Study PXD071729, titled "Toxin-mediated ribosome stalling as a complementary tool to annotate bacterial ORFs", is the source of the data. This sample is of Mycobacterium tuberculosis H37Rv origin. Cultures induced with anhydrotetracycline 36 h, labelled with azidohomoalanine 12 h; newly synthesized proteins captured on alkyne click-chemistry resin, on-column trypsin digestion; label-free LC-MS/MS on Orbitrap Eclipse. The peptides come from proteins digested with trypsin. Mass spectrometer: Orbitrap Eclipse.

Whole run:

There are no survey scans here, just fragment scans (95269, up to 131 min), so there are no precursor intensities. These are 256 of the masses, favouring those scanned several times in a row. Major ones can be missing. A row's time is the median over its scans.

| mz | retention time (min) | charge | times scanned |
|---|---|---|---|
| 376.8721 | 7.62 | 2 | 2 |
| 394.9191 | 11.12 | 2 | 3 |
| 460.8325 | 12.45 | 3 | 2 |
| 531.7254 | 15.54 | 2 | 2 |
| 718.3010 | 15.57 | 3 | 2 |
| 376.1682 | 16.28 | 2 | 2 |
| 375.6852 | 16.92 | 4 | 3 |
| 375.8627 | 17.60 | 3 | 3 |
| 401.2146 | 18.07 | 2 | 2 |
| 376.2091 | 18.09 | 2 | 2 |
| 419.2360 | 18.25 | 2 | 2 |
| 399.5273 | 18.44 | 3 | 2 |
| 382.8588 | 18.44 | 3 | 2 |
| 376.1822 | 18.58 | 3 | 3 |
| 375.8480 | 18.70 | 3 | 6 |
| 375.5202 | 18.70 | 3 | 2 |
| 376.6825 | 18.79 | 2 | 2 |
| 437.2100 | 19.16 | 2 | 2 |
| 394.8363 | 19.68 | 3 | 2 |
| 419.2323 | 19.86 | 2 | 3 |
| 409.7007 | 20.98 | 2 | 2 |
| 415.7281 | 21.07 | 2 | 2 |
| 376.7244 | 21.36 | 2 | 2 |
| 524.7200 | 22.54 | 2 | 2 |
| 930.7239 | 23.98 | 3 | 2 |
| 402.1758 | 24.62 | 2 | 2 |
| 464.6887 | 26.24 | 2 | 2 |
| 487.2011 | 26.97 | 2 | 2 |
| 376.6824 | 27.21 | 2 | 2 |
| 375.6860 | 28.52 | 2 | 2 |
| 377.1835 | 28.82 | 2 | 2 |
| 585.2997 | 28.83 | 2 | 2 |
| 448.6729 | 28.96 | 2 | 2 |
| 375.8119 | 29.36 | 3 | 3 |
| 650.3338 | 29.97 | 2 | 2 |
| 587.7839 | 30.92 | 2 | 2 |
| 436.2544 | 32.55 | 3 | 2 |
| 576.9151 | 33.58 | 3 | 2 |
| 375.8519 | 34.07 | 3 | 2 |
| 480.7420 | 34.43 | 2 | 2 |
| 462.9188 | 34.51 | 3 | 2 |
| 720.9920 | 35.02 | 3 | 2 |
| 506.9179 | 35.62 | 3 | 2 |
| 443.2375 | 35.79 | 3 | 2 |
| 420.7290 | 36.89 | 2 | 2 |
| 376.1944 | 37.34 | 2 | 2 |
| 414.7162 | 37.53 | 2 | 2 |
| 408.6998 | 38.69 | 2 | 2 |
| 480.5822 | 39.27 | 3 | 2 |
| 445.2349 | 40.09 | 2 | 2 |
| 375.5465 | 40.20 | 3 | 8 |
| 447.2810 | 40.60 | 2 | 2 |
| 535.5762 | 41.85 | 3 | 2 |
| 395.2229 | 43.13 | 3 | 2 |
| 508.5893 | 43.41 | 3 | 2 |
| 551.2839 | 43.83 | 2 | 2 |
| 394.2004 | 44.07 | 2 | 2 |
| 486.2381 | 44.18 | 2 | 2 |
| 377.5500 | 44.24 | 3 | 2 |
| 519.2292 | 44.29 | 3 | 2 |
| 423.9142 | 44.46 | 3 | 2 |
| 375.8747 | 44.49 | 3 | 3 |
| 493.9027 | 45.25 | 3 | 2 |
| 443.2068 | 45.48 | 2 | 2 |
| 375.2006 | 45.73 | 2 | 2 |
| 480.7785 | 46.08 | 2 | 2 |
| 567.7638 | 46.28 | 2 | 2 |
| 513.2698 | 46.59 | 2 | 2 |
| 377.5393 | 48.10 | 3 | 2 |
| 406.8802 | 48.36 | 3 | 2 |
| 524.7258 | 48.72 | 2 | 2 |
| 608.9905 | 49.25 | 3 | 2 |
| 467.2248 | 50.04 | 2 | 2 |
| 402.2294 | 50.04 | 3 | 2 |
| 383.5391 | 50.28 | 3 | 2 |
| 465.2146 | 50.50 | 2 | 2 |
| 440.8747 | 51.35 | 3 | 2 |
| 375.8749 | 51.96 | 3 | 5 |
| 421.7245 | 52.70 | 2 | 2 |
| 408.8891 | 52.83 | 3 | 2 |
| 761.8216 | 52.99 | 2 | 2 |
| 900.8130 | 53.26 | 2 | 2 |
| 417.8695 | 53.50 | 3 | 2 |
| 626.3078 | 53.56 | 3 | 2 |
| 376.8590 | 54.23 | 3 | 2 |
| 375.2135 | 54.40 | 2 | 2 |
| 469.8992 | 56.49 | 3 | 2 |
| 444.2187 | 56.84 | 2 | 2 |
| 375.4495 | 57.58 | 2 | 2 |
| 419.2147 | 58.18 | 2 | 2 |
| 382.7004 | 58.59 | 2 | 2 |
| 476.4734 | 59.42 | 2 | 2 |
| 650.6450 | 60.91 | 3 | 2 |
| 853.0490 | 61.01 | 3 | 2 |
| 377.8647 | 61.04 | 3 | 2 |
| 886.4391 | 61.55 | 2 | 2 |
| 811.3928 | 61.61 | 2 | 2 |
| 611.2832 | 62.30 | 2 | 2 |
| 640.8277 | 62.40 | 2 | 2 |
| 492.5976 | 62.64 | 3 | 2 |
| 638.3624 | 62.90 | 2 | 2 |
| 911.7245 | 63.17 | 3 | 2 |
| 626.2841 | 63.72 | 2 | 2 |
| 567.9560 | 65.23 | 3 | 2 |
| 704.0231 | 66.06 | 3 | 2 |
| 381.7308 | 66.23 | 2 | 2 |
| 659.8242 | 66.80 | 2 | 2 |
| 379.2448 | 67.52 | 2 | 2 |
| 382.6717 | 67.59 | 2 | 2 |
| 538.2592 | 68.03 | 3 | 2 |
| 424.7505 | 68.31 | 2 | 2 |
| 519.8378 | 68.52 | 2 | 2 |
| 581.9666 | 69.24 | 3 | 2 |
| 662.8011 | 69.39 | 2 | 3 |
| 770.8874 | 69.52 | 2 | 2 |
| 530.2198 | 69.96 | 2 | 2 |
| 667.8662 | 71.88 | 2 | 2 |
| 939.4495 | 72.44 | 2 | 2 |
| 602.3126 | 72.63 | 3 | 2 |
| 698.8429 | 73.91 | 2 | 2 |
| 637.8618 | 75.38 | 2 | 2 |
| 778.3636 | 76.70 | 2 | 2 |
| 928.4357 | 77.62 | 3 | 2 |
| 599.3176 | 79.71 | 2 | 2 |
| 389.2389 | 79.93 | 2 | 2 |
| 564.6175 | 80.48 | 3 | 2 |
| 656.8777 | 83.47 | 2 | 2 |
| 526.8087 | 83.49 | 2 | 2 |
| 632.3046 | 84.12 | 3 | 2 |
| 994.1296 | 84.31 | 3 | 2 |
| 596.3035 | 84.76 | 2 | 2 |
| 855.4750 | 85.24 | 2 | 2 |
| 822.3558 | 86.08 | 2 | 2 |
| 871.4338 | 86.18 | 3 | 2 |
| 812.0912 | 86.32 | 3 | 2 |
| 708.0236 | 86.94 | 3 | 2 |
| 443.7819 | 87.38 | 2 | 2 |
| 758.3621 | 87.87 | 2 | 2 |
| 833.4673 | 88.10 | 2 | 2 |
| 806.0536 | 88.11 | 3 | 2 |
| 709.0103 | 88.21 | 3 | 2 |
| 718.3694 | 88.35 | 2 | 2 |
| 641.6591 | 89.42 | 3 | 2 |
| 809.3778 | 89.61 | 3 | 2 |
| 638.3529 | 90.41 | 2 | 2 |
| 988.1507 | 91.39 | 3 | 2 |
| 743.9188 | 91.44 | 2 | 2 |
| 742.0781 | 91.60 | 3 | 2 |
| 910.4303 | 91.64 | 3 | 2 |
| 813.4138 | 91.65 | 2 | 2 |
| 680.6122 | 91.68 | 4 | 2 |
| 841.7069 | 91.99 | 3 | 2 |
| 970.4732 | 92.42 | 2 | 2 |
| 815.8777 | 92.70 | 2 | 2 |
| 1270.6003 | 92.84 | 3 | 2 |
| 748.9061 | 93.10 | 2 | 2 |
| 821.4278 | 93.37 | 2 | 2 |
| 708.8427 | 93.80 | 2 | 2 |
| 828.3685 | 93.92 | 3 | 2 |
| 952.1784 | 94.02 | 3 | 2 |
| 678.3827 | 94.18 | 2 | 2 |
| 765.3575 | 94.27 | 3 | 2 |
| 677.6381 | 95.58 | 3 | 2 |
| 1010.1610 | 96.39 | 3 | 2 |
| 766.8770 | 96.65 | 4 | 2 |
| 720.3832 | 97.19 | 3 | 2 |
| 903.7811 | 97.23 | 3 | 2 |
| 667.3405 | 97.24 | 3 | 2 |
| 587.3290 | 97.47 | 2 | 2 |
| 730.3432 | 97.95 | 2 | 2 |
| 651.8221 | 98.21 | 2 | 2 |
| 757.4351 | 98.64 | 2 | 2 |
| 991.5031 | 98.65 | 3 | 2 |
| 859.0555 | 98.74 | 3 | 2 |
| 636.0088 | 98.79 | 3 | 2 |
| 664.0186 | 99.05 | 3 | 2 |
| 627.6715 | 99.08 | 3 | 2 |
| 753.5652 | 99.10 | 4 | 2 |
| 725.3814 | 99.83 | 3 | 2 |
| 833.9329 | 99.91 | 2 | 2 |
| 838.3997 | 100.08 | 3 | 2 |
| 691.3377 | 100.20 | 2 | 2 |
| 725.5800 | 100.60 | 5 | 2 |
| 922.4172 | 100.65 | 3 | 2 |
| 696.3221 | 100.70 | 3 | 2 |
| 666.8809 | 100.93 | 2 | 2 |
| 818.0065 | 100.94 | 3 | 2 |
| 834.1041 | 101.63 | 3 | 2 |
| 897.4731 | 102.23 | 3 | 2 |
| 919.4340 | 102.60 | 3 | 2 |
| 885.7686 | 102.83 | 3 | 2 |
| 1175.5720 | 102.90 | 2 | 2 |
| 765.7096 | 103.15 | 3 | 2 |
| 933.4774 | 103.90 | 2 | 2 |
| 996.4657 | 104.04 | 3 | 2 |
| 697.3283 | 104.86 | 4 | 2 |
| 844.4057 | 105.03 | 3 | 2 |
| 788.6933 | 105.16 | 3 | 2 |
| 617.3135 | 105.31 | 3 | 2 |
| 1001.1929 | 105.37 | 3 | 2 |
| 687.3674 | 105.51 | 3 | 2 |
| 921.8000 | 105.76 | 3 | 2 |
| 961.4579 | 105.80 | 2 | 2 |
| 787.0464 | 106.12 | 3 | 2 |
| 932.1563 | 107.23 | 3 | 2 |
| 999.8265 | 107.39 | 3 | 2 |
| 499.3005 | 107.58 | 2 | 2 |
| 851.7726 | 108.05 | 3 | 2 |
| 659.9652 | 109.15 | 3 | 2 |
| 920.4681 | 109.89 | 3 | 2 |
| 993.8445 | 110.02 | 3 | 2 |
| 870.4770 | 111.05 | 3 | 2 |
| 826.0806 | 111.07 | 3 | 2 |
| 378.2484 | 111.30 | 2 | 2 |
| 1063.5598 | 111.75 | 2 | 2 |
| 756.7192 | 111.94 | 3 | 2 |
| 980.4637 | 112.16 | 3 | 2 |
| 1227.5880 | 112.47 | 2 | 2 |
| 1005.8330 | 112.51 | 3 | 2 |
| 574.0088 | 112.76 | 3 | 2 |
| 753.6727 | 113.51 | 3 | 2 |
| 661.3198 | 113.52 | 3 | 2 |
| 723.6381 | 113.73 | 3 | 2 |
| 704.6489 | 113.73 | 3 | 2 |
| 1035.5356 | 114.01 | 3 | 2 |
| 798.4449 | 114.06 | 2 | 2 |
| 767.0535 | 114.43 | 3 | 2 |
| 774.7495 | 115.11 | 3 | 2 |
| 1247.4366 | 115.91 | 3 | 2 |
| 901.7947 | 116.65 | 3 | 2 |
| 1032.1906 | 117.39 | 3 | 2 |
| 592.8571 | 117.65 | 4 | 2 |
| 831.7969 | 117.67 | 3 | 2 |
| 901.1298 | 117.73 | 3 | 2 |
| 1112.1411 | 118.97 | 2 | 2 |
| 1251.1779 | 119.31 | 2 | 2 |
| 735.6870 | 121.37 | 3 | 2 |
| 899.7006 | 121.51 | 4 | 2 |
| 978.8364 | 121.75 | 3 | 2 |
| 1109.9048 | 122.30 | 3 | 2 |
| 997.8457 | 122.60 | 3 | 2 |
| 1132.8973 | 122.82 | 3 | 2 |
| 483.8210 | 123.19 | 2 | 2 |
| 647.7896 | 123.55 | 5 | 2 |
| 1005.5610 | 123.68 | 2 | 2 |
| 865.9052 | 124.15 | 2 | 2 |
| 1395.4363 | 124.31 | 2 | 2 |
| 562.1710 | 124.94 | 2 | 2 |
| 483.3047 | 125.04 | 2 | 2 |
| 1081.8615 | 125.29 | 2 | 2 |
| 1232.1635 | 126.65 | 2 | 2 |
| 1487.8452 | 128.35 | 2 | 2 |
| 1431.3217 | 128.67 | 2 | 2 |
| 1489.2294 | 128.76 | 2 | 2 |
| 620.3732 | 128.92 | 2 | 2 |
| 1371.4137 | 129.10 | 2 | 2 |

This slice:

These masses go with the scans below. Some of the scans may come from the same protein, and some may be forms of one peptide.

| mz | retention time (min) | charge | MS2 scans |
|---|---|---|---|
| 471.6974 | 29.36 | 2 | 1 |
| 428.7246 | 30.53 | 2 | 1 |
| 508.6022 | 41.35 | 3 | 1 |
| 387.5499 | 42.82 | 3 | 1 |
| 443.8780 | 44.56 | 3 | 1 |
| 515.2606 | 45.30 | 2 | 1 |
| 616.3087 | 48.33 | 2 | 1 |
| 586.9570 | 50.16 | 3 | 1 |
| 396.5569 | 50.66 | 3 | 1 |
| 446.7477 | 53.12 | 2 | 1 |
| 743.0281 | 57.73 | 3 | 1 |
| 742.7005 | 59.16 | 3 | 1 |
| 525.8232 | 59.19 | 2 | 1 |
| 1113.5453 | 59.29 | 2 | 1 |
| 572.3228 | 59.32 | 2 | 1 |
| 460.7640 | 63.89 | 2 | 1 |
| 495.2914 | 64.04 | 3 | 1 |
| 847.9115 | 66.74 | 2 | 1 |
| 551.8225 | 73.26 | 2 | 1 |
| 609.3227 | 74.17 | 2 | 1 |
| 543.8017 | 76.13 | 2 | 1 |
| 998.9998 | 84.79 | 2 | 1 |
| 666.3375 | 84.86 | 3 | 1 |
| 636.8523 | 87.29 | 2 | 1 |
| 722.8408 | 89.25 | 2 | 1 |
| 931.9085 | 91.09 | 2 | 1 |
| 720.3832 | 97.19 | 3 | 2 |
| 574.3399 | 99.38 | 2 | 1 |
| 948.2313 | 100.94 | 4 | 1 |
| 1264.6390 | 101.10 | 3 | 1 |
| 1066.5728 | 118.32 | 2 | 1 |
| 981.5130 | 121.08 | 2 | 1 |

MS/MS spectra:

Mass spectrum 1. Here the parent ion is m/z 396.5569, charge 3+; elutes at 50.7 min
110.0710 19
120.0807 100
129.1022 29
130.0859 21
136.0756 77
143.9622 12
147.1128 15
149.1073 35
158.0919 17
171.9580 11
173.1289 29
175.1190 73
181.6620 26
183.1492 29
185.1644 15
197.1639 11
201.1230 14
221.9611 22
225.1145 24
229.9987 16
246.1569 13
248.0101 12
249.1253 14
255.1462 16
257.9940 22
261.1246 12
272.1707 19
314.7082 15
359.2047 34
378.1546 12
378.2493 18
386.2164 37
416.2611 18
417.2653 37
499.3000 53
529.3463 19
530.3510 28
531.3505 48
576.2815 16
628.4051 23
Candidate: KTVSC[Carbamidomethyl]LLNPR, probability 90%
Source protein: Probable NADPH dependent 2,4-dienoyl-CoA reductase FadH (2,4-dienoyl coenzyme A reductase) (4-enoyl-CoA reductase) (fadH, O50431)
Fragment annotation: 158.09 [y1-17], 175.12 [y1], 255.15 [y2-17], 272.17 [y2], 386.22 [y3], 499.30 [y4], 576.28 [b5]

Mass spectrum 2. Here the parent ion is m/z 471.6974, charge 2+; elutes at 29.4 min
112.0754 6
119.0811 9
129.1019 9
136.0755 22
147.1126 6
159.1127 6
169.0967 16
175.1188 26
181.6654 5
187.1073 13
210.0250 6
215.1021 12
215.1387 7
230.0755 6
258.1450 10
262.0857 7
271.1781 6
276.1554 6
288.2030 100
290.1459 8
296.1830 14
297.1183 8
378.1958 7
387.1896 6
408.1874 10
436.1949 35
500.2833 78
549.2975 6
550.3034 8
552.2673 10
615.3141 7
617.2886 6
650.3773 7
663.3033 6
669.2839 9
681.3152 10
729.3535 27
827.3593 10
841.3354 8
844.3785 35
Candidate: TC[Carbamidomethyl]EFEEK, probability 90%
Source protein: Type I polyketide synthase (J8J21_07430, A0ABD4PX19)
Fragment annotation: 129.10 [y1-18], 147.11 [y1], 258.15 [y2-18], 262.09 [b2], 276.16 [y2], 387.19 [y3-18], 552.27 [y4], 663.30 [y5-18], 681.32 [y5], 841.34 [y6]
Probable co-eluting peptide: VDNDPDIR, charge 2, m/z 472.23; its peaks: 175.12 [y1], 215.10 [b2], 288.20 [y2], 500.28 [y4], 615.31 [y5], 729.35 [y6], 844.38 [y7]

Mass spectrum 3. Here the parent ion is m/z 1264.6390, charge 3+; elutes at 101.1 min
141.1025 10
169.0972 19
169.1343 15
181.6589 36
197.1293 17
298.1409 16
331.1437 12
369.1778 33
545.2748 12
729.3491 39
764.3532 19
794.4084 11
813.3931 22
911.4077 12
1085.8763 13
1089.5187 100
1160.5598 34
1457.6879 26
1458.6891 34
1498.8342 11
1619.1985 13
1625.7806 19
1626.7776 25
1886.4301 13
Candidate: AAVSSFGISGTNAHLILEEAPVPAPAEAPVEASESTGGR picked at isotope +2, probability 60%
Source protein: Type I polyketide synthase (J8J21_07430, A0ABD4PX19), if the peptide is right
Fragment annotation: 141.10 [internal AP-28], 169.10 [internal AP], 169.13 [internal PV-28], 197.13 [internal PV], 298.14 [internal EAP], 369.18 [internal APAE], 545.27 [b6-18], 729.35 [y15^2], 764.35 [y8], 813.39 [y17^2], 1089.52 [y11], 1160.56 [y12], 1457.69 [y15], 1458.69 [y15 iso1], 1625.78 [y17], 1626.78 [y17 iso1]

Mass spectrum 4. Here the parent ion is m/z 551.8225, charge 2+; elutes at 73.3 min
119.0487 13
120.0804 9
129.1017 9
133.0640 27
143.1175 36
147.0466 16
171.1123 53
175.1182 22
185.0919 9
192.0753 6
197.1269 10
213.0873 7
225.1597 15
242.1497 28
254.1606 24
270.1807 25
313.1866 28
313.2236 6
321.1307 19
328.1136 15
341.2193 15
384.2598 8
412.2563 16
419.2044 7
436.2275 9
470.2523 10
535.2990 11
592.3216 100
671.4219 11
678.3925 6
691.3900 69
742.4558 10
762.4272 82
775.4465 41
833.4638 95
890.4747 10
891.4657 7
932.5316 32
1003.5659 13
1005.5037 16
Candidate: VAVAAVGVNFR, probability 99%
Source protein: Type I polyketide synthase (J8J21_07430, A0ABD4PX19)
Fragment annotation: 120.08 [immonium F], 143.12 [a2], 171.11 [b2], 175.12 [y1], 242.15 [internal AVA], 270.18 [b3], 313.19 [internal AVAA], 313.22 [a4], 341.22 [b4], 384.26 [a5], 412.26 [b5], 419.20 [y3-17], 436.23 [y3], 535.30 [y4], 592.32 [y5], 691.39 [y6], 762.43 [y7], 833.46 [y8], 932.53 [y9], 1003.57 [y10]

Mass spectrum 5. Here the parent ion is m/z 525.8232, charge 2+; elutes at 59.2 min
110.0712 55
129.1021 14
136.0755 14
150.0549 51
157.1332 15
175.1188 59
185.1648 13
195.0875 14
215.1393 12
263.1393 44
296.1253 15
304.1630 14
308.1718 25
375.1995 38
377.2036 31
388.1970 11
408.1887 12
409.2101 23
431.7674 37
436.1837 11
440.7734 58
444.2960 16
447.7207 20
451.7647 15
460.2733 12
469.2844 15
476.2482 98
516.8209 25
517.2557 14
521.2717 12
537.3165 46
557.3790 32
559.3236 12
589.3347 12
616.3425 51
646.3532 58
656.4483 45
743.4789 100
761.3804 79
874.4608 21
Candidate: LGHSVLAVVR, probability 99%
Source protein: Type I polyketide synthase (J8J21_07430, A0ABD4PX19)
Fragment annotation: 110.07 [immonium H], 175.12 [y1], 308.17 [b3], 431.77 [y8-18^2], 440.77 [y8^2], 444.30 [y4], 469.28 [y9^2], 516.82 [precursor-18^2], 557.38 [y5], 656.45 [y6], 743.48 [y7]

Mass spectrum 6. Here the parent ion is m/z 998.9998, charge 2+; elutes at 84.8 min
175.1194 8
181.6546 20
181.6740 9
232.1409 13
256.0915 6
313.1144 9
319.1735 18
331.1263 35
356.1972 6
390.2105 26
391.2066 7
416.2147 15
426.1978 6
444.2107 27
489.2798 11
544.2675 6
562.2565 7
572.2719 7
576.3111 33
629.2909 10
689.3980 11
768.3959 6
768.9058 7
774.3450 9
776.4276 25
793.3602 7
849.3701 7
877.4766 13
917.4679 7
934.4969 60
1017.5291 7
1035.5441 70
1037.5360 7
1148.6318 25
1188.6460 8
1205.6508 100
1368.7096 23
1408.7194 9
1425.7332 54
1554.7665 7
Candidate: DTGGLQGYGLTGTSISVASGR, probability 99%
Source protein: Type I polyketide synthase (J8J21_07430, A0ABD4PX19)
Fragment annotation: 175.12 [y1], 232.14 [y2], 256.09 [b3-18], 313.11 [b4-18], 319.17 [y3], 331.13 [b4], 390.21 [y4], 416.21 [a5], 426.20 [b5-18], 444.21 [b5], 489.28 [y5], 572.27 [b6], 576.31 [y6], 629.29 [b7], 689.40 [y7], 768.40 [y16-18^2], 774.35 [b8-18], 776.43 [y8], 849.37 [b9], 877.48 [y9], 917.47 [y10-17], 934.50 [y10], 1017.53 [y11-18], 1035.54 [y11], 1148.63 [y12], 1205.65 [y13], 1368.71 [y14], 1408.72 [y15-17], 1425.73 [y15]

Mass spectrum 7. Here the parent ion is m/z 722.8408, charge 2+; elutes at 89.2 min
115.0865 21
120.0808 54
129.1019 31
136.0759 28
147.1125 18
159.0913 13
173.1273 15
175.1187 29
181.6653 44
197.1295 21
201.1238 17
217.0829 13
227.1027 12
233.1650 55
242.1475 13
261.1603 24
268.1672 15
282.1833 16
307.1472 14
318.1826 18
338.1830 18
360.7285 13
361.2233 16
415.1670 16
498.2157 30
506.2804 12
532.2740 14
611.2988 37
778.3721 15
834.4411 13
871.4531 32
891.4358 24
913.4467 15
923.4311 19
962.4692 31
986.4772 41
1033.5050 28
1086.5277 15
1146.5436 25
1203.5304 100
Candidate: AAVGC[Carbamidomethyl]DFIIC[Carbamidomethyl]YR, probability 99%
Source protein: Probable NADPH dependent 2,4-dienoyl-CoA reductase FadH (2,4-dienoyl coenzyme A reductase) (4-enoyl-CoA reductase) (fadH, O50431)
Fragment annotation: 115.09 [a2], 120.08 [immonium F], 136.08 [immonium Y], 175.12 [y1], 233.17 [internal FI-28], 242.15 [b3], 261.16 [internal FI], 338.18 [y2], 498.22 [y3], 611.30 [y4], 871.45 [y6], 986.48 [y7], 1203.53 [y9]

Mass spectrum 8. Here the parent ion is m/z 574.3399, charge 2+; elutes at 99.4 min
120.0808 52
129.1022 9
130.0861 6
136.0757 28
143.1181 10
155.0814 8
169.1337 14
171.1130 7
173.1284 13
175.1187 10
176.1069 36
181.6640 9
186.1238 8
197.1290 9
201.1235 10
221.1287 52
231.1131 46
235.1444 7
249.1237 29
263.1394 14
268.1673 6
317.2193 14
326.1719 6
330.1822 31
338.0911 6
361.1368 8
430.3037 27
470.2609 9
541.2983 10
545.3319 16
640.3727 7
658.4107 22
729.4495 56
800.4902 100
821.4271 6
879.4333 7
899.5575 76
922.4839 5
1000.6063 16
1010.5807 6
Candidate: FTVAALDLGIK, probability 99%
Source protein: Carbamoyl phosphate synthase small chain (carA, P9WPK5)
Fragment annotation: 120.08 [immonium F], 129.10 [y1-18], 130.09 [y1-17], 143.12 [internal VA-28], 171.11 [internal VA], 173.13 [internal TV-28], 201.12 [internal TV], 221.13 [a2], 231.11 [b2-18], 249.12 [b2], 317.22 [y3], 330.18 [b3-18], 430.30 [y4], 545.33 [y5], 658.41 [y6], 729.45 [y7], 800.49 [y8], 899.56 [y9], 1000.61 [y10]

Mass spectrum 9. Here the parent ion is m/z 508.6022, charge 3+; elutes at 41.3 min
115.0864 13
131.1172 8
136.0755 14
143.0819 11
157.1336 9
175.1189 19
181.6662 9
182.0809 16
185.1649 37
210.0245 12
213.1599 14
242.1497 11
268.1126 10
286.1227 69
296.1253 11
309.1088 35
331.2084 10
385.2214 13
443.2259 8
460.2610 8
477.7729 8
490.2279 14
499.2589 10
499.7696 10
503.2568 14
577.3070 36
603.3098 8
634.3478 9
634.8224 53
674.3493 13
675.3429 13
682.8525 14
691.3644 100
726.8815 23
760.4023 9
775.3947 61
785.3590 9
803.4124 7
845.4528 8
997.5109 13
Candidate: AALDRPPQTNEVGR, probability 99%
Source protein: DUF2332 domain-containing protein (Rv0690c, I6Y4G1)
Fragment annotation: 115.09 [a2], 143.08 [b2], 175.12 [y1], 331.21 [y3], 385.22 [internal LDR], 443.23 [y4-17], 499.26 [y9^2], 577.31 [y10^2], 634.82 [y11^2], 675.34 [y6], 682.85 [y12-17^2], 691.36 [y12^2], 726.88 [y13^2], 803.41 [y7], 997.51 [y9]
Probable co-eluting peptide: LQTALEEGR, charge 2, m/z 508.77; its peaks: 242.15 [b2], 490.23 [y4], 603.31 [y5], 674.35 [y6], 775.39 [y7]

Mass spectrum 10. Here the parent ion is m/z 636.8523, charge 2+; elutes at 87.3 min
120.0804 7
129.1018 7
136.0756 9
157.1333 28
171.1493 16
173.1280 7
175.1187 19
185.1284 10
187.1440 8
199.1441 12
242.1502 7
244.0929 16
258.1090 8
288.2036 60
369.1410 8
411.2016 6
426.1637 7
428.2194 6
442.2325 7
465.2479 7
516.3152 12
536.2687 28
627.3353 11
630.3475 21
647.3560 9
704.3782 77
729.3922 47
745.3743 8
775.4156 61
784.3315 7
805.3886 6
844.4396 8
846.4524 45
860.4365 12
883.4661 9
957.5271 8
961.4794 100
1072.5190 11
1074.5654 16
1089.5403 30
Candidate: VVLTMPSALADR, probability 90%
Source protein: Type I polyketide synthase (J8J21_07430, A0ABD4PX19)
Fragment annotation: 171.15 [a2], 175.12 [y1], 199.14 [b2], 729.39 [y7], 860.44 [y8], 961.48 [y9], 1074.57 [y10]
Probable co-eluting peptide: ALQDAAGMLDIR, charge 2, m/z 637.33; its peaks: 185.13 [b2], 288.20 [y2], 516.32 [y4], 647.36 [y5], 704.38 [y6], 775.42 [y7], 846.45 [y8], 1089.54 [y10]

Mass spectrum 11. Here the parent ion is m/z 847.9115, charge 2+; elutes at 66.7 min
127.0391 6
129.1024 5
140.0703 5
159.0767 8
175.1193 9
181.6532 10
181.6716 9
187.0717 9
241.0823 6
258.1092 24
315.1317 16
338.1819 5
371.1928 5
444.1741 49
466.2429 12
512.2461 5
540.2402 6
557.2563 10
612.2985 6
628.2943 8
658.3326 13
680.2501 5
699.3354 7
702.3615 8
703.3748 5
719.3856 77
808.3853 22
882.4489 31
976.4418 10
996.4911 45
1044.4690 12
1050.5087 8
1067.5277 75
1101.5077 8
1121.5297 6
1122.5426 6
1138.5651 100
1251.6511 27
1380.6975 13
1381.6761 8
Candidate: DAQEIAANYPGVQYR, probability 99%
Source protein: Type I polyketide synthase (J8J21_07430, A0ABD4PX19)
Fragment annotation: 159.08 [a2], 175.12 [y1], 187.07 [b2], 258.11 [internal QE], 315.13 [b3], 338.18 [y2], 371.19 [internal QEI], 444.17 [b4], 466.24 [y3], 557.26 [b5], 628.29 [b6], 699.34 [b7], 702.36 [y6-17], 719.39 [y6], 882.45 [y7], 976.44 [b9], 996.49 [y8], 1050.51 [y9-17], 1067.53 [y9], 1121.53 [y10-17], 1122.54 [y10-17 iso1], 1138.57 [y10], 1251.65 [y11], 1380.70 [y12]

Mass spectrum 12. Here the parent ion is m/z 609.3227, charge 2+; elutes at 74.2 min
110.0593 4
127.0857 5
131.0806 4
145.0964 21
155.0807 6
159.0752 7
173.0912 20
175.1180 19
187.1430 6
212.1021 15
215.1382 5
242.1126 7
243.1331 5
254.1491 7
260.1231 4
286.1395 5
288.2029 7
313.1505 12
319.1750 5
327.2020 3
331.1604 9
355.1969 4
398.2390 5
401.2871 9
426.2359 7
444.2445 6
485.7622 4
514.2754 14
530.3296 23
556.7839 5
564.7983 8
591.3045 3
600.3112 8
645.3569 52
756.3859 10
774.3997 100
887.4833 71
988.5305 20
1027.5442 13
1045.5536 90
Candidate: ATGTLEDELIR, probability 99%
Source protein: Carbamoyl phosphate synthase small chain (carA, P9WPK5)
Fragment annotation: 131.08 [internal TG-28], 145.10 [a2], 155.08 [b2-18], 159.08 [internal TG], 173.09 [b2], 175.12 [y1], 187.14 [internal TL-28], 212.10 [b3-18], 215.14 [internal TL], 242.11 [internal TGT-18], 243.13 [internal LE], 260.12 [internal TGT], 288.20 [y2], 313.15 [b4-18], 331.16 [b4], 401.29 [y3], 426.24 [b5-18], 444.24 [b5], 485.76 [y8-18^2], 514.28 [y9-18^2], 530.33 [y4], 564.80 [y10-18^2], 600.31 [precursor-18^2], 645.36 [y5], 756.39 [y6-18], 774.40 [y6], 887.48 [y7], 988.53 [y8], 1027.54 [y9-18], 1045.55 [y9]

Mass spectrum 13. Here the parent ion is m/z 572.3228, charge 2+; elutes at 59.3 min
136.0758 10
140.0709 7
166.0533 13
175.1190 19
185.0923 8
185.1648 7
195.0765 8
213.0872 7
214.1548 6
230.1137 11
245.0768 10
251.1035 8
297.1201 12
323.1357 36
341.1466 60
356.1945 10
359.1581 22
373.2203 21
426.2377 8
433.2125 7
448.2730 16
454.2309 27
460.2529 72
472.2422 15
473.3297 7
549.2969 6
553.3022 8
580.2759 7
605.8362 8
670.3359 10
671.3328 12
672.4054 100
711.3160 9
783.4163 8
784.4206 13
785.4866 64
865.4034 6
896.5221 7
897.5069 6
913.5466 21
Candidate: ETQLVLSPTR, probability 99%
Source protein: Probable NADPH dependent 2,4-dienoyl-CoA reductase FadH (2,4-dienoyl coenzyme A reductase) (4-enoyl-CoA reductase) (fadH, O50431)
Fragment annotation: 175.12 [y1], 185.09 [internal SP], 213.09 [b2-18], 230.11 [internal TQ], 341.15 [b3-18], 356.19 [y3-17], 359.16 [b3], 373.22 [y3], 448.27 [y8-18^2], 454.23 [b4-18], 460.25 [y4], 472.24 [b4], 553.30 [b5-18], 672.41 [y6], 785.49 [y7], 896.52 [y8-17], 913.55 [y8]

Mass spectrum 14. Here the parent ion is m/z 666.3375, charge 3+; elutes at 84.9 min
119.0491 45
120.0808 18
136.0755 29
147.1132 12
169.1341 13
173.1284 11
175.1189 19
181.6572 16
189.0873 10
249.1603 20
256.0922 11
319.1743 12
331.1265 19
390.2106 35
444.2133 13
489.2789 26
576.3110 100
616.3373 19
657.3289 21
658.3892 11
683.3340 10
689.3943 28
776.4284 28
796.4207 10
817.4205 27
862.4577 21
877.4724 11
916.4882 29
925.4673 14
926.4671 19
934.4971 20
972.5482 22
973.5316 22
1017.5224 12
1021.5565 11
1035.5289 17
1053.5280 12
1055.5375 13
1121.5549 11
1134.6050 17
Same neutral mass as scan 6, in a different charge state and at about the same time. The peaks in common include that scan's y4, y5, y6, y7, y8, y9, y10 and y11.
Candidate: DTGGLQGYGLTGTSISVASGR, probability 99%
Source protein: Type I polyketide synthase (J8J21_07430, A0ABD4PX19)
Fragment annotation: 136.08 [immonium Y], 175.12 [y1], 189.09 [a2], 256.09 [b3-18], 319.17 [y3], 331.13 [b4], 390.21 [y4], 444.21 [b5], 489.28 [y5], 576.31 [y6], 689.39 [y7], 776.43 [y8], 862.46 [y18^2], 877.47 [y9], 916.49 [y10-18], 934.50 [y10], 1017.52 [y11-18], 1035.53 [y11]

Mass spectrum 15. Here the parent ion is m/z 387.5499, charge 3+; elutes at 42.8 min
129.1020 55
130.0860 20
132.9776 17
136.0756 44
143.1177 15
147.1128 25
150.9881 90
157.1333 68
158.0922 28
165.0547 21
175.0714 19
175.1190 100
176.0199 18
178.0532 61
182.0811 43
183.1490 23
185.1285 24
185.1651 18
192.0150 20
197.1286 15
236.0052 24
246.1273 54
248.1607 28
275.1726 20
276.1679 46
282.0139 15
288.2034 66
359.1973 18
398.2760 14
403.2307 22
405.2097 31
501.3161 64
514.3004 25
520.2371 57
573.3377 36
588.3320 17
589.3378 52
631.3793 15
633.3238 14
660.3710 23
Candidate: KVAVELDETR picked at isotope +1, probability 99%
Source protein: Type I polyketide synthase (J8J21_07430, A0ABD4PX19)
Fragment annotation: 158.09 [y1-17], 175.12 [y1], 276.17 [y2], 398.28 [b4], 405.21 [y3], 520.24 [y4], 633.32 [y5]

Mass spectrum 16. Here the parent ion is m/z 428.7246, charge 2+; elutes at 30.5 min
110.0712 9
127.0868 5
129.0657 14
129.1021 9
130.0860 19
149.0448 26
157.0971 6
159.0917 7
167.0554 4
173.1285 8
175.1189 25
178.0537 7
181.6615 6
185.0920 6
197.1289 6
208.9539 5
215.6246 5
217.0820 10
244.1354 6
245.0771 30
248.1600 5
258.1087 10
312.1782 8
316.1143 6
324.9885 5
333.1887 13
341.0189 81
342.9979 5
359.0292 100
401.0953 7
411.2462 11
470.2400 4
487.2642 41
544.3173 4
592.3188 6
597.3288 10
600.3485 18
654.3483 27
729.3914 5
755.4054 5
Candidate: TTGWVHR, probability 99%
Source protein: Probable NADPH dependent 2,4-dienoyl-CoA reductase FadH (2,4-dienoyl coenzyme A reductase) (4-enoyl-CoA reductase) (fadH, O50431)
Fragment annotation: 110.07 [immonium H], 159.09 [immonium W], 175.12 [y1], 185.09 [b2-18], 312.18 [y2], 411.25 [y3], 597.33 [y4], 654.35 [y5]

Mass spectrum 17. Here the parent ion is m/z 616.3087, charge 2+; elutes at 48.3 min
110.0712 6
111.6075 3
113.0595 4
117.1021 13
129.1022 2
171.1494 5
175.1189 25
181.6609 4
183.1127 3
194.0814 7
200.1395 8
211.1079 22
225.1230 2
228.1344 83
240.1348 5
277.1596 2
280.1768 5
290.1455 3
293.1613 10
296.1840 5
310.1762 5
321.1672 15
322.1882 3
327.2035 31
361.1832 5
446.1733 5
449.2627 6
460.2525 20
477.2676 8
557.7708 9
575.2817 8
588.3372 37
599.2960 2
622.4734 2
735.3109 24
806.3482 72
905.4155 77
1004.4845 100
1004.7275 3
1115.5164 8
Candidate: VQVVAC[Carbamidomethyl]DVADR, probability 99%
Source protein: Type I polyketide synthase (J8J21_07430, A0ABD4PX19)
Fragment annotation: 175.12 [y1], 200.14 [a2], 211.11 [b2-17], 228.13 [b2], 290.15 [y2], 310.18 [b3-17], 327.20 [b3], 361.18 [y3], 446.17 [internal VAC[Carbamidomethyl]D], 460.25 [y4], 557.77 [y10-18^2], 575.28 [y5], 735.31 [y6], 806.35 [y7], 905.42 [y8], 1004.48 [y9], 1115.52 [y10-17]

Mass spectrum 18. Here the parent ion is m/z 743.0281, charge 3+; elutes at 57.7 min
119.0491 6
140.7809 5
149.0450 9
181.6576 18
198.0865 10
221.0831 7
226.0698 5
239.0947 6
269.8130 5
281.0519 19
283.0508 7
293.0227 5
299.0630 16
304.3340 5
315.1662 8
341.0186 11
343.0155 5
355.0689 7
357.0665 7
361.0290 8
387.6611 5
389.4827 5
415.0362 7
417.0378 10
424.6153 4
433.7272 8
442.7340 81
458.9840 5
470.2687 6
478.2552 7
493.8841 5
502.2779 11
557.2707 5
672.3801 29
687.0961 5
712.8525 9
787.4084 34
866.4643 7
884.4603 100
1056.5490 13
Candidate: GSAVNQDGASNGLTAPN[Deamidated]GLAQQR, probability 90%
Source protein: Type I polyketide synthase (J8J21_07430, A0ABD4PX19)
Fragment annotation: 198.09 [b3-18], 315.17 [b4], 442.73 [y8^2], 478.26 [y9^2], 502.28 [y4], 557.27 [b6], 672.38 [y6], 787.41 [y7], 884.46 [y8], 1056.55 [y10]

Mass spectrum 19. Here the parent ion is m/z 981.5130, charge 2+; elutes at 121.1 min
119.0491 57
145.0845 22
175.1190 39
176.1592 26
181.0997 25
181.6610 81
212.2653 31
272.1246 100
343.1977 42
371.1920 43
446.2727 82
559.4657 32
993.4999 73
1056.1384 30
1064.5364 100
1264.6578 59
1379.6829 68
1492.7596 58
Candidate: GVDVVLDSLAGEFVDASLR, probability 99%
Source protein: Type I polyketide synthase (J8J21_07430, A0ABD4PX19)
Fragment annotation: 175.12 [y1], 272.12 [b3], 343.20 [a4], 371.19 [b4], 446.27 [y4], 993.50 [y9], 1064.54 [y10], 1264.66 [y12], 1379.68 [y13], 1492.76 [y14]

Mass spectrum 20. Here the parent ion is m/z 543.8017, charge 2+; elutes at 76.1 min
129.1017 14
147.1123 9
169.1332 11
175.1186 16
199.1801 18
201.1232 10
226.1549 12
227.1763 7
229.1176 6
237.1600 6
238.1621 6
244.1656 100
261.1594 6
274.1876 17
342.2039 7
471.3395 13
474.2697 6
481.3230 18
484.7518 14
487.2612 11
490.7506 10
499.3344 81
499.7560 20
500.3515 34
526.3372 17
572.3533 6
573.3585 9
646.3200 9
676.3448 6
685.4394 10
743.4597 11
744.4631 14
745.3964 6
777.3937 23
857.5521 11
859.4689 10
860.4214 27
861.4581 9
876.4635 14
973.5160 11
Candidate: LPVTTWDVR, probability 99%
Source protein: Type I polyketide synthase (J8J21_07430, A0ABD4PX19)
Fragment annotation: 175.12 [y1], 274.19 [y2], 487.26 [y8^2], 676.34 [y5], 777.39 [y6], 876.46 [y7], 973.52 [y8]

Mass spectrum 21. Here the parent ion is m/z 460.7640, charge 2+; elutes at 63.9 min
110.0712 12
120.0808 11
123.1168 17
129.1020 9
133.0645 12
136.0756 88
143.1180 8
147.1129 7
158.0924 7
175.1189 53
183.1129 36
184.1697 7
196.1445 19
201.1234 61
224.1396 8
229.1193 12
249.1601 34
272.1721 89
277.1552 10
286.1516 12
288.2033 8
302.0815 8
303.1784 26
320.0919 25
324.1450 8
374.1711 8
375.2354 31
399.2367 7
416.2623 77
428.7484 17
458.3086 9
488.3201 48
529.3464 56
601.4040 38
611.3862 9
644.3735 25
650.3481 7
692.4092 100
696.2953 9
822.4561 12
Candidate: EVYLLQR, probability 99%
Source protein: Probable NADPH dependent 2,4-dienoyl-CoA reductase FadH (2,4-dienoyl coenzyme A reductase) (4-enoyl-CoA reductase) (fadH, O50431)
Fragment annotation: 136.08 [immonium Y], 158.09 [y1-17], 175.12 [y1], 201.12 [a2], 229.12 [b2], 249.16 [internal YL-28], 277.16 [internal YL], 286.15 [y2-17], 303.18 [y2], 374.17 [b3-18], 399.24 [y3-17], 416.26 [y3], 529.35 [y4], 692.41 [y5]

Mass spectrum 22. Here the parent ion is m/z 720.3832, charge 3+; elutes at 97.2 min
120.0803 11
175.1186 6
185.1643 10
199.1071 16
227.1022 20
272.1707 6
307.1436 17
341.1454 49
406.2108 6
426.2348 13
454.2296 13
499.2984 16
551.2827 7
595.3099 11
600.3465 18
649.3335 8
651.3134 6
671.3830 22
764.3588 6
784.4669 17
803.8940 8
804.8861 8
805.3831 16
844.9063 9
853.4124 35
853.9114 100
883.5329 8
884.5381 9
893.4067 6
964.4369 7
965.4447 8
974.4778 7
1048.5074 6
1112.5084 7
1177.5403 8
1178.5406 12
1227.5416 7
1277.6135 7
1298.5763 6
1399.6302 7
Candidate: VAAQELTGYDEVVLATGVAPR, probability 90%
Source protein: Probable NADPH dependent 2,4-dienoyl-CoA reductase FadH (2,4-dienoyl coenzyme A reductase) (4-enoyl-CoA reductase) (fadH, O50431)
Fragment annotation: 175.12 [y1], 272.17 [y2], 499.30 [y5], 595.31 [b6-17], 600.35 [y6], 671.38 [y7], 784.47 [y8], 883.53 [y9], 884.54 [y9 iso1], 1177.54 [b11]

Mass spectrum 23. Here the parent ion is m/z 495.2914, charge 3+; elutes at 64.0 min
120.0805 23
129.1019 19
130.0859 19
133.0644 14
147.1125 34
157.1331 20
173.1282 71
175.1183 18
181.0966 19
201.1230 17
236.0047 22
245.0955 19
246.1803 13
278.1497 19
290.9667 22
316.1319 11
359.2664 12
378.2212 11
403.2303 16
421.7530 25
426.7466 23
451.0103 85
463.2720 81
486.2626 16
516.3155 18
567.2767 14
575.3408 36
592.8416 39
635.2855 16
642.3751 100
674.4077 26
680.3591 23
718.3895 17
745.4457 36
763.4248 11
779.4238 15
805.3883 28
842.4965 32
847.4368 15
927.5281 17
Candidate: SLVTRPITAEQLR, probability 90%
Source protein: Type I polyketide synthase (J8J21_07430, A0ABD4PX19)
Fragment annotation: 173.13 [a2], 175.12 [y1], 201.12 [b2], 592.84 [y10^2], 642.38 [y11^2], 927.53 [y8]
Probable co-eluting peptide: M[Oxidation]PAVTDLVK, charge 2, m/z 495.27; its peaks: 147.11 [y1], 245.10 [b2], 246.18 [y2], 316.13 [b3], 359.27 [y3], 575.34 [y5], 674.41 [y6], 745.45 [y7], 842.50 [y8]

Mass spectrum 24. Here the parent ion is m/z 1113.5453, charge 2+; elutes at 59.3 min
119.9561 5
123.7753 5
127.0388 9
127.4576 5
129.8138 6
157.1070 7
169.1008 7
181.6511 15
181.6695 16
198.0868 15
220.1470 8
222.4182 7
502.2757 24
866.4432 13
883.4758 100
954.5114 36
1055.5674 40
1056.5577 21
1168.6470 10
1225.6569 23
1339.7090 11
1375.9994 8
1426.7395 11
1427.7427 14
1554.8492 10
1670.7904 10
Compared with scan 18, this peptide measures about 0.99 Da lighter. Shared peaks include that scan's y4. Moved by the same mass: that scan's y8 to 883.48, y10 to 1055.57.
Candidate: GSAVNQDGASNGLTAPNGLAQQR, probability 90%
Source protein: Type I polyketide synthase (J8J21_07430, A0ABD4PX19)
Fragment annotation: 157.11 [y1-18], 198.09 [b3-18], 502.28 [y4], 866.44 [y8-17], 883.48 [y8], 954.51 [y9], 1055.57 [y10], 1168.65 [y11], 1225.66 [y12], 1339.71 [y13], 1426.74 [y14], 1427.74 [y14 iso1]

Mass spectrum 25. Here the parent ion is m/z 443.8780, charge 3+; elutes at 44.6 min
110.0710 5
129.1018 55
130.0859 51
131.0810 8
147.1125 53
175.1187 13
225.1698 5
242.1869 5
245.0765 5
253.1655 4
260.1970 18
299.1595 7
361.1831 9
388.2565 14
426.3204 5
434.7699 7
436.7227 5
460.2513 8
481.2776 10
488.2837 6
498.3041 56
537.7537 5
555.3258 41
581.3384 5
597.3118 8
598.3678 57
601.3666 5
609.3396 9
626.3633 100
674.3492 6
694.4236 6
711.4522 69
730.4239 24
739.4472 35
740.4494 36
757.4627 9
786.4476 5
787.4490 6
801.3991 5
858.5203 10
Candidate: SAPSDAGFHVGER, probability 90%
Source protein: Possible quinone oxidoreductase (NADPH:quinone oxidoreductase) (Zeta-crystallin) (Rv0149, P96826)
Fragment annotation: 110.07 [immonium H], 131.08 [a2], 175.12 [y1], 299.16 [y5^2], 361.18 [y3], 436.72 [y8^2], 460.25 [y4], 537.75 [y10^2], 597.31 [y5], 801.40 [y7]
Probable co-eluting peptide: RLIDGALK, charge 2, m/z 443.28; its peaks: 147.11 [y1], 260.20 [y2], 388.26 [y4], 498.30 [b4], 555.33 [b5], 626.36 [b6], 739.45 [b7]

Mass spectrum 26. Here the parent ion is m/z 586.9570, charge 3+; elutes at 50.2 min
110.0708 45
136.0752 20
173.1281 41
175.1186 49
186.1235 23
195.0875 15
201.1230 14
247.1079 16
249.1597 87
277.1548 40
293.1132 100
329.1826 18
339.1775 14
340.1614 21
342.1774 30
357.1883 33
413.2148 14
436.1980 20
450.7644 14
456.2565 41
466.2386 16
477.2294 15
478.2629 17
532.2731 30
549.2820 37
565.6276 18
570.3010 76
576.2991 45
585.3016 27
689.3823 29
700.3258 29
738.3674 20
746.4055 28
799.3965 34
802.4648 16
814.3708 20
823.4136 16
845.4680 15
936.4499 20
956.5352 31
Candidate: HGVM[Oxidation]PATLHVDEPSPR, probability 90%
Source protein: Type I polyketide synthase (J8J21_07430, A0ABD4PX19)
Fragment annotation: 110.07 [immonium H], 175.12 [y1], 195.09 [b2], 342.18 [y3-17], 456.26 [y4], 565.63 [precursor-64^3], 585.30 [y5], 700.33 [y6], 799.40 [y7], 823.41 [b8], 936.45 [y8]
Probable co-eluting peptide: TDGPLIVQSDK, charge 2, m/z 586.81; its peaks: 477.23 [y4], 576.30 [y5], 689.38 [y6], 802.46 [y7], 956.54 [y9]

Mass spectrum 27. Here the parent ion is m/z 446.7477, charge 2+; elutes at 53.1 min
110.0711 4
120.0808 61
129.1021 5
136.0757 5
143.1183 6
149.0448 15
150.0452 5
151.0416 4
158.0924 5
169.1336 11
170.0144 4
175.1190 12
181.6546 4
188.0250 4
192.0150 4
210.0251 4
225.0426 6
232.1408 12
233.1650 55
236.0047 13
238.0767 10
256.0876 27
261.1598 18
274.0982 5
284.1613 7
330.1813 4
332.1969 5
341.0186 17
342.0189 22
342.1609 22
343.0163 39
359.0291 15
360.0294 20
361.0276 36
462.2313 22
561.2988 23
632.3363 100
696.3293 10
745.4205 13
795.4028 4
Candidate: FLAVTEGR, probability 99%
Source protein: Type I polyketide synthase (J8J21_07430, A0ABD4PX19)
Fragment annotation: 120.08 [immonium F], 158.09 [y1-17], 175.12 [y1], 232.14 [y2], 233.17 [a2], 261.16 [b2], 332.20 [b3], 462.23 [y4], 561.30 [y5], 632.34 [y6], 745.42 [y7]

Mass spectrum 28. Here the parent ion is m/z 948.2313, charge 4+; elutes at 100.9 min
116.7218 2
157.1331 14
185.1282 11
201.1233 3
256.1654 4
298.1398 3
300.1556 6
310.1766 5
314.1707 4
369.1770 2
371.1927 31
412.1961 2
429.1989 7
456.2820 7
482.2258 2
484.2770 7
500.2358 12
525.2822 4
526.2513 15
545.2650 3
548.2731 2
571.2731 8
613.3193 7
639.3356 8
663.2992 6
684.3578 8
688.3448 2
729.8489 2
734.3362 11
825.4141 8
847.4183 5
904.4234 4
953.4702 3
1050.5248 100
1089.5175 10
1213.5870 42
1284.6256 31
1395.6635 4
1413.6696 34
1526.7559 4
Candidate: AAVSSFGISGTNAHLILEEAPVPAPAEAPVEASESTGGR, probability 60%
Source protein: Type I polyketide synthase (J8J21_07430, A0ABD4PX19), if the peptide is right
Fragment annotation: 545.27 [y11^2], 1089.52 [y11]
Probable co-eluting peptide: AIADIEAYPQWISEYK, charge 2, m/z 948.97; its peaks: 185.13 [b2], 256.17 [b3], 310.18 [y2], 371.19 [b4], 484.28 [b5], 526.25 [y4], 613.32 [b6], 639.34 [y5], 684.36 [b7], 825.41 [y6], 847.42 [b8], 953.47 [y7], 1050.52 [y8], 1213.59 [y9], 1284.63 [y10], 1413.67 [y11], 1526.76 [y12]

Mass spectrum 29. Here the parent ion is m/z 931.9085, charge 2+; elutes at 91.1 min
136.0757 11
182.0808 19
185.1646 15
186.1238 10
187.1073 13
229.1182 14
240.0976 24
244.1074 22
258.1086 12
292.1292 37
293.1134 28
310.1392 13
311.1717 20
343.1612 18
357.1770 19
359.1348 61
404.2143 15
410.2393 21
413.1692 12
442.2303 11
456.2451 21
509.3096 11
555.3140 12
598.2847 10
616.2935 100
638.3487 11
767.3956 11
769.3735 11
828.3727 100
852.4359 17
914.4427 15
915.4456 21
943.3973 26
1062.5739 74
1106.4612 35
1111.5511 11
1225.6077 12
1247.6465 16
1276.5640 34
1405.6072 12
Candidate: GWDVEGLYDPDPDAEGK, probability 99%
Source protein: Type I polyketide synthase (J8J21_07430, A0ABD4PX19)
Fragment annotation: 136.08 [immonium Y], 186.12 [y2-18], 187.11 [y2-17], 229.12 [internal VE], 240.10 [internal AEG-18], 244.11 [b2], 258.11 [internal AEG], 310.14 [internal PDP], 359.13 [b3], 404.21 [y4], 413.17 [internal PDAE], 598.28 [y6-18], 616.29 [y6], 828.37 [y8], 943.40 [y9], 1106.46 [y10], 1276.56 [y12], 1405.61 [y13]

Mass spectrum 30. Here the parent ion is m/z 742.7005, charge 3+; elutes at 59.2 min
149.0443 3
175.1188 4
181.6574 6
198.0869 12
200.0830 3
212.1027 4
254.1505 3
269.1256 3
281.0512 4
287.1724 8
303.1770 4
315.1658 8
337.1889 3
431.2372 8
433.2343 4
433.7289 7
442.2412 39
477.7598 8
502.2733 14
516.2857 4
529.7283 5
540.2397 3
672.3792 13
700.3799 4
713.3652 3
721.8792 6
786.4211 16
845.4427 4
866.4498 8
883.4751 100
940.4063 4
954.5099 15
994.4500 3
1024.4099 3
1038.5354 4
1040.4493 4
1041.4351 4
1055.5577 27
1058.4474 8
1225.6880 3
Same neutral mass as scan 24, in a different charge state and at about the same time. Recurring here: that scan's y4, y8, y9 and y10.
Candidate: GSAVNQDGASNGLTAPNGLAQQR, probability 99%
Source protein: Type I polyketide synthase (J8J21_07430, A0ABD4PX19)
Fragment annotation: 175.12 [y1], 198.09 [b3-18], 212.10 [internal PN], 269.13 [internal PNG], 287.17 [a4], 303.18 [y2], 315.17 [b4], 431.24 [y3], 433.73 [y8-17^2], 442.24 [y8^2], 477.76 [y9^2], 502.27 [y4], 540.24 [b6-17], 672.38 [y6], 786.42 [y7], 866.45 [y8-17], 883.48 [y8], 954.51 [y9], 1038.54 [y10-17], 1055.56 [y10], 1058.45 [b12]

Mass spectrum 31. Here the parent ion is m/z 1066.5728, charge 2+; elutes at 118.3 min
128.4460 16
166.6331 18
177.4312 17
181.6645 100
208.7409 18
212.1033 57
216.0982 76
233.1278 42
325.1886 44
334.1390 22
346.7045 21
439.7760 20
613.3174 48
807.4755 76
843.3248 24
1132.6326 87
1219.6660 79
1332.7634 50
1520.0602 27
Candidate: TNPYPNLLSPLDLGFTTLR, probability 90%
Source protein: Probable NADPH dependent 2,4-dienoyl-CoA reductase FadH (2,4-dienoyl coenzyme A reductase) (4-enoyl-CoA reductase) (fadH, O50431)
Fragment annotation: 212.10 [internal NP], 216.10 [b2], 325.19 [internal PNL], 807.48 [y7], 1132.63 [y10], 1219.67 [y11], 1332.76 [y12]

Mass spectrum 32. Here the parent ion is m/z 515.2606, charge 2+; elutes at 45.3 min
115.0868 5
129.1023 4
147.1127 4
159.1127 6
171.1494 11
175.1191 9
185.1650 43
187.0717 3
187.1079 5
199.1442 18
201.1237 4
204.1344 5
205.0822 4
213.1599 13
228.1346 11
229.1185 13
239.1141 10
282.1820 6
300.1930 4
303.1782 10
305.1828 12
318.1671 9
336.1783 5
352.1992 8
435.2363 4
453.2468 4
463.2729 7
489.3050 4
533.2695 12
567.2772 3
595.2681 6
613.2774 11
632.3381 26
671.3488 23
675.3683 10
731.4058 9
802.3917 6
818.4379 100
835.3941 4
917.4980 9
Candidate: INMPQAAER, probability 90%
Source protein: Probable NADPH dependent 2,4-dienoyl-CoA reductase FadH (2,4-dienoyl coenzyme A reductase) (4-enoyl-CoA reductase) (fadH, O50431)
Fragment annotation: 175.12 [y1], 228.13 [b2], 336.18 [y6^2], 671.35 [y6], 802.39 [y7]
Probable co-eluting peptide: THLTC[Carbamidomethyl]PC[Carbamidomethyl]GEAITGK, charge 3, m/z 515.58; its peaks: 147.11 [y1], 204.13 [y2], 239.11 [b2], 305.18 [y3], 352.20 [b3], 453.25 [b4], 489.31 [y5], 613.28 [b5], 675.37 [y7], 835.39 [y8]

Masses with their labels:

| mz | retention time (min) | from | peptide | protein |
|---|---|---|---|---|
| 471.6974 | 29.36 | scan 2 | TC[Carbamidomethyl]EFEEK | Type I polyketide synthase (A0ABD4PX19) |
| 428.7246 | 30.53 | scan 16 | TTGWVHR | fadH |
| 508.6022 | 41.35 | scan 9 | AALDRPPQTNEVGR | DUF2332 domain-containing protein (I6Y4G1) |
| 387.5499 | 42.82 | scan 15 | KVAVELDETR picked at isotope +1 | Type I polyketide synthase (A0ABD4PX19) |
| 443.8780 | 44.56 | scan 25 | SAPSDAGFHVGER | Possible quinone oxidoreductase (NADPH:quinone oxidoreductase) (Zeta-crystallin) (P96826) |
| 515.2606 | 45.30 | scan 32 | INMPQAAER | fadH |
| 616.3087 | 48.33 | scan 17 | VQVVAC[Carbamidomethyl]DVADR | Type I polyketide synthase (A0ABD4PX19) |
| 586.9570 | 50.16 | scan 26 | HGVM[Oxidation]PATLHVDEPSPR | Type I polyketide synthase (A0ABD4PX19) |
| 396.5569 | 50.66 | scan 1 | KTVSC[Carbamidomethyl]LLNPR | fadH |
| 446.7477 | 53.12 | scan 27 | FLAVTEGR | Type I polyketide synthase (A0ABD4PX19) |
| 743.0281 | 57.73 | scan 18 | GSAVNQDGASNGLTAPN[Deamidated]GLAQQR | Type I polyketide synthase (A0ABD4PX19) |
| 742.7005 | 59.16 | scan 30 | GSAVNQDGASNGLTAPNGLAQQR | Type I polyketide synthase (A0ABD4PX19) |
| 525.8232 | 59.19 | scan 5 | LGHSVLAVVR | Type I polyketide synthase (A0ABD4PX19) |
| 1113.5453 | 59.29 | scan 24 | GSAVNQDGASNGLTAPNGLAQQR | Type I polyketide synthase (A0ABD4PX19) |
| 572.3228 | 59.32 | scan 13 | ETQLVLSPTR | fadH |
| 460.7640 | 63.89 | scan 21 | EVYLLQR | fadH |
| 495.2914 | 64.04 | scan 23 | SLVTRPITAEQLR | Type I polyketide synthase (A0ABD4PX19) |
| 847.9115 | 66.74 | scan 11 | DAQEIAANYPGVQYR | Type I polyketide synthase (A0ABD4PX19) |
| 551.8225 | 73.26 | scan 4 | VAVAAVGVNFR | Type I polyketide synthase (A0ABD4PX19) |
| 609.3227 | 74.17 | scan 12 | ATGTLEDELIR | carA |
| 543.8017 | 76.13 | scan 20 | LPVTTWDVR | Type I polyketide synthase (A0ABD4PX19) |
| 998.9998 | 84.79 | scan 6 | DTGGLQGYGLTGTSISVASGR | Type I polyketide synthase (A0ABD4PX19) |
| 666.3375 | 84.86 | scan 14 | DTGGLQGYGLTGTSISVASGR | Type I polyketide synthase (A0ABD4PX19) |
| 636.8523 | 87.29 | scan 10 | VVLTMPSALADR | Type I polyketide synthase (A0ABD4PX19) |
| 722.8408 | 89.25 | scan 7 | AAVGC[Carbamidomethyl]DFIIC[Carbamidomethyl]YR | fadH |
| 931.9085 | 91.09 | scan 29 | GWDVEGLYDPDPDAEGK | Type I polyketide synthase (A0ABD4PX19) |
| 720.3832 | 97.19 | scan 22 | VAAQELTGYDEVVLATGVAPR | fadH |
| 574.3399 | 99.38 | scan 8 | FTVAALDLGIK | carA |
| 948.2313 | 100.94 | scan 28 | AAVSSFGISGTNAHLILEEAPVPAPAEAPVEASESTGGR (uncertain) | Type I polyketide synthase (A0ABD4PX19), if the peptide is right |
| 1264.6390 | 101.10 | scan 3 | AAVSSFGISGTNAHLILEEAPVPAPAEAPVEASESTGGR picked at isotope +2 (uncertain) | Type I polyketide synthase (A0ABD4PX19), if the peptide is right |
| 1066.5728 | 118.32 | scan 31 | TNPYPNLLSPLDLGFTTLR | fadH |
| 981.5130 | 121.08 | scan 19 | GVDVVLDSLAGEFVDASLR | Type I polyketide synthase (A0ABD4PX19) |

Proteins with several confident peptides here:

- Scans 1, 7, 13, 16, 21, 22, 31 and 32: 8 peptides of Probable NADPH dependent 2,4-dienoyl-CoA reductase FadH (2,4-dienoyl coenzyme A reductase) (4-enoyl-CoA reductase) (fadH, O50431). These scans cover residues 2-20, 206-217, 292-300, 352-361, 365-374, 451-471, 556-562 and 574-580 of its 674 residues.
- Scans 2, 4, 5, 6, 10, 11, 14, 15, 17, 18, 19, 20, 23, 24, 26, 27, 29 and 30: 15 peptides of Type I polyketide synthase (J8J21_07430, A0ABD4PX19). These scans cover residues 19-28, 80-96, 171-191, 290-322, 403-418, 1198-1210, 1425-1435, 1582-1615, 1633-1647, 1678-1686, 1704-1715 and 1774-1784 of its 2107 residues. Scans 3 and 28 may belong here too.
- Scans 8 and 12: 2 peptides of Carbamoyl phosphate synthase small chain (carA, P9WPK5). These scans cover residues 95-105 and 183-193 of its 376 residues.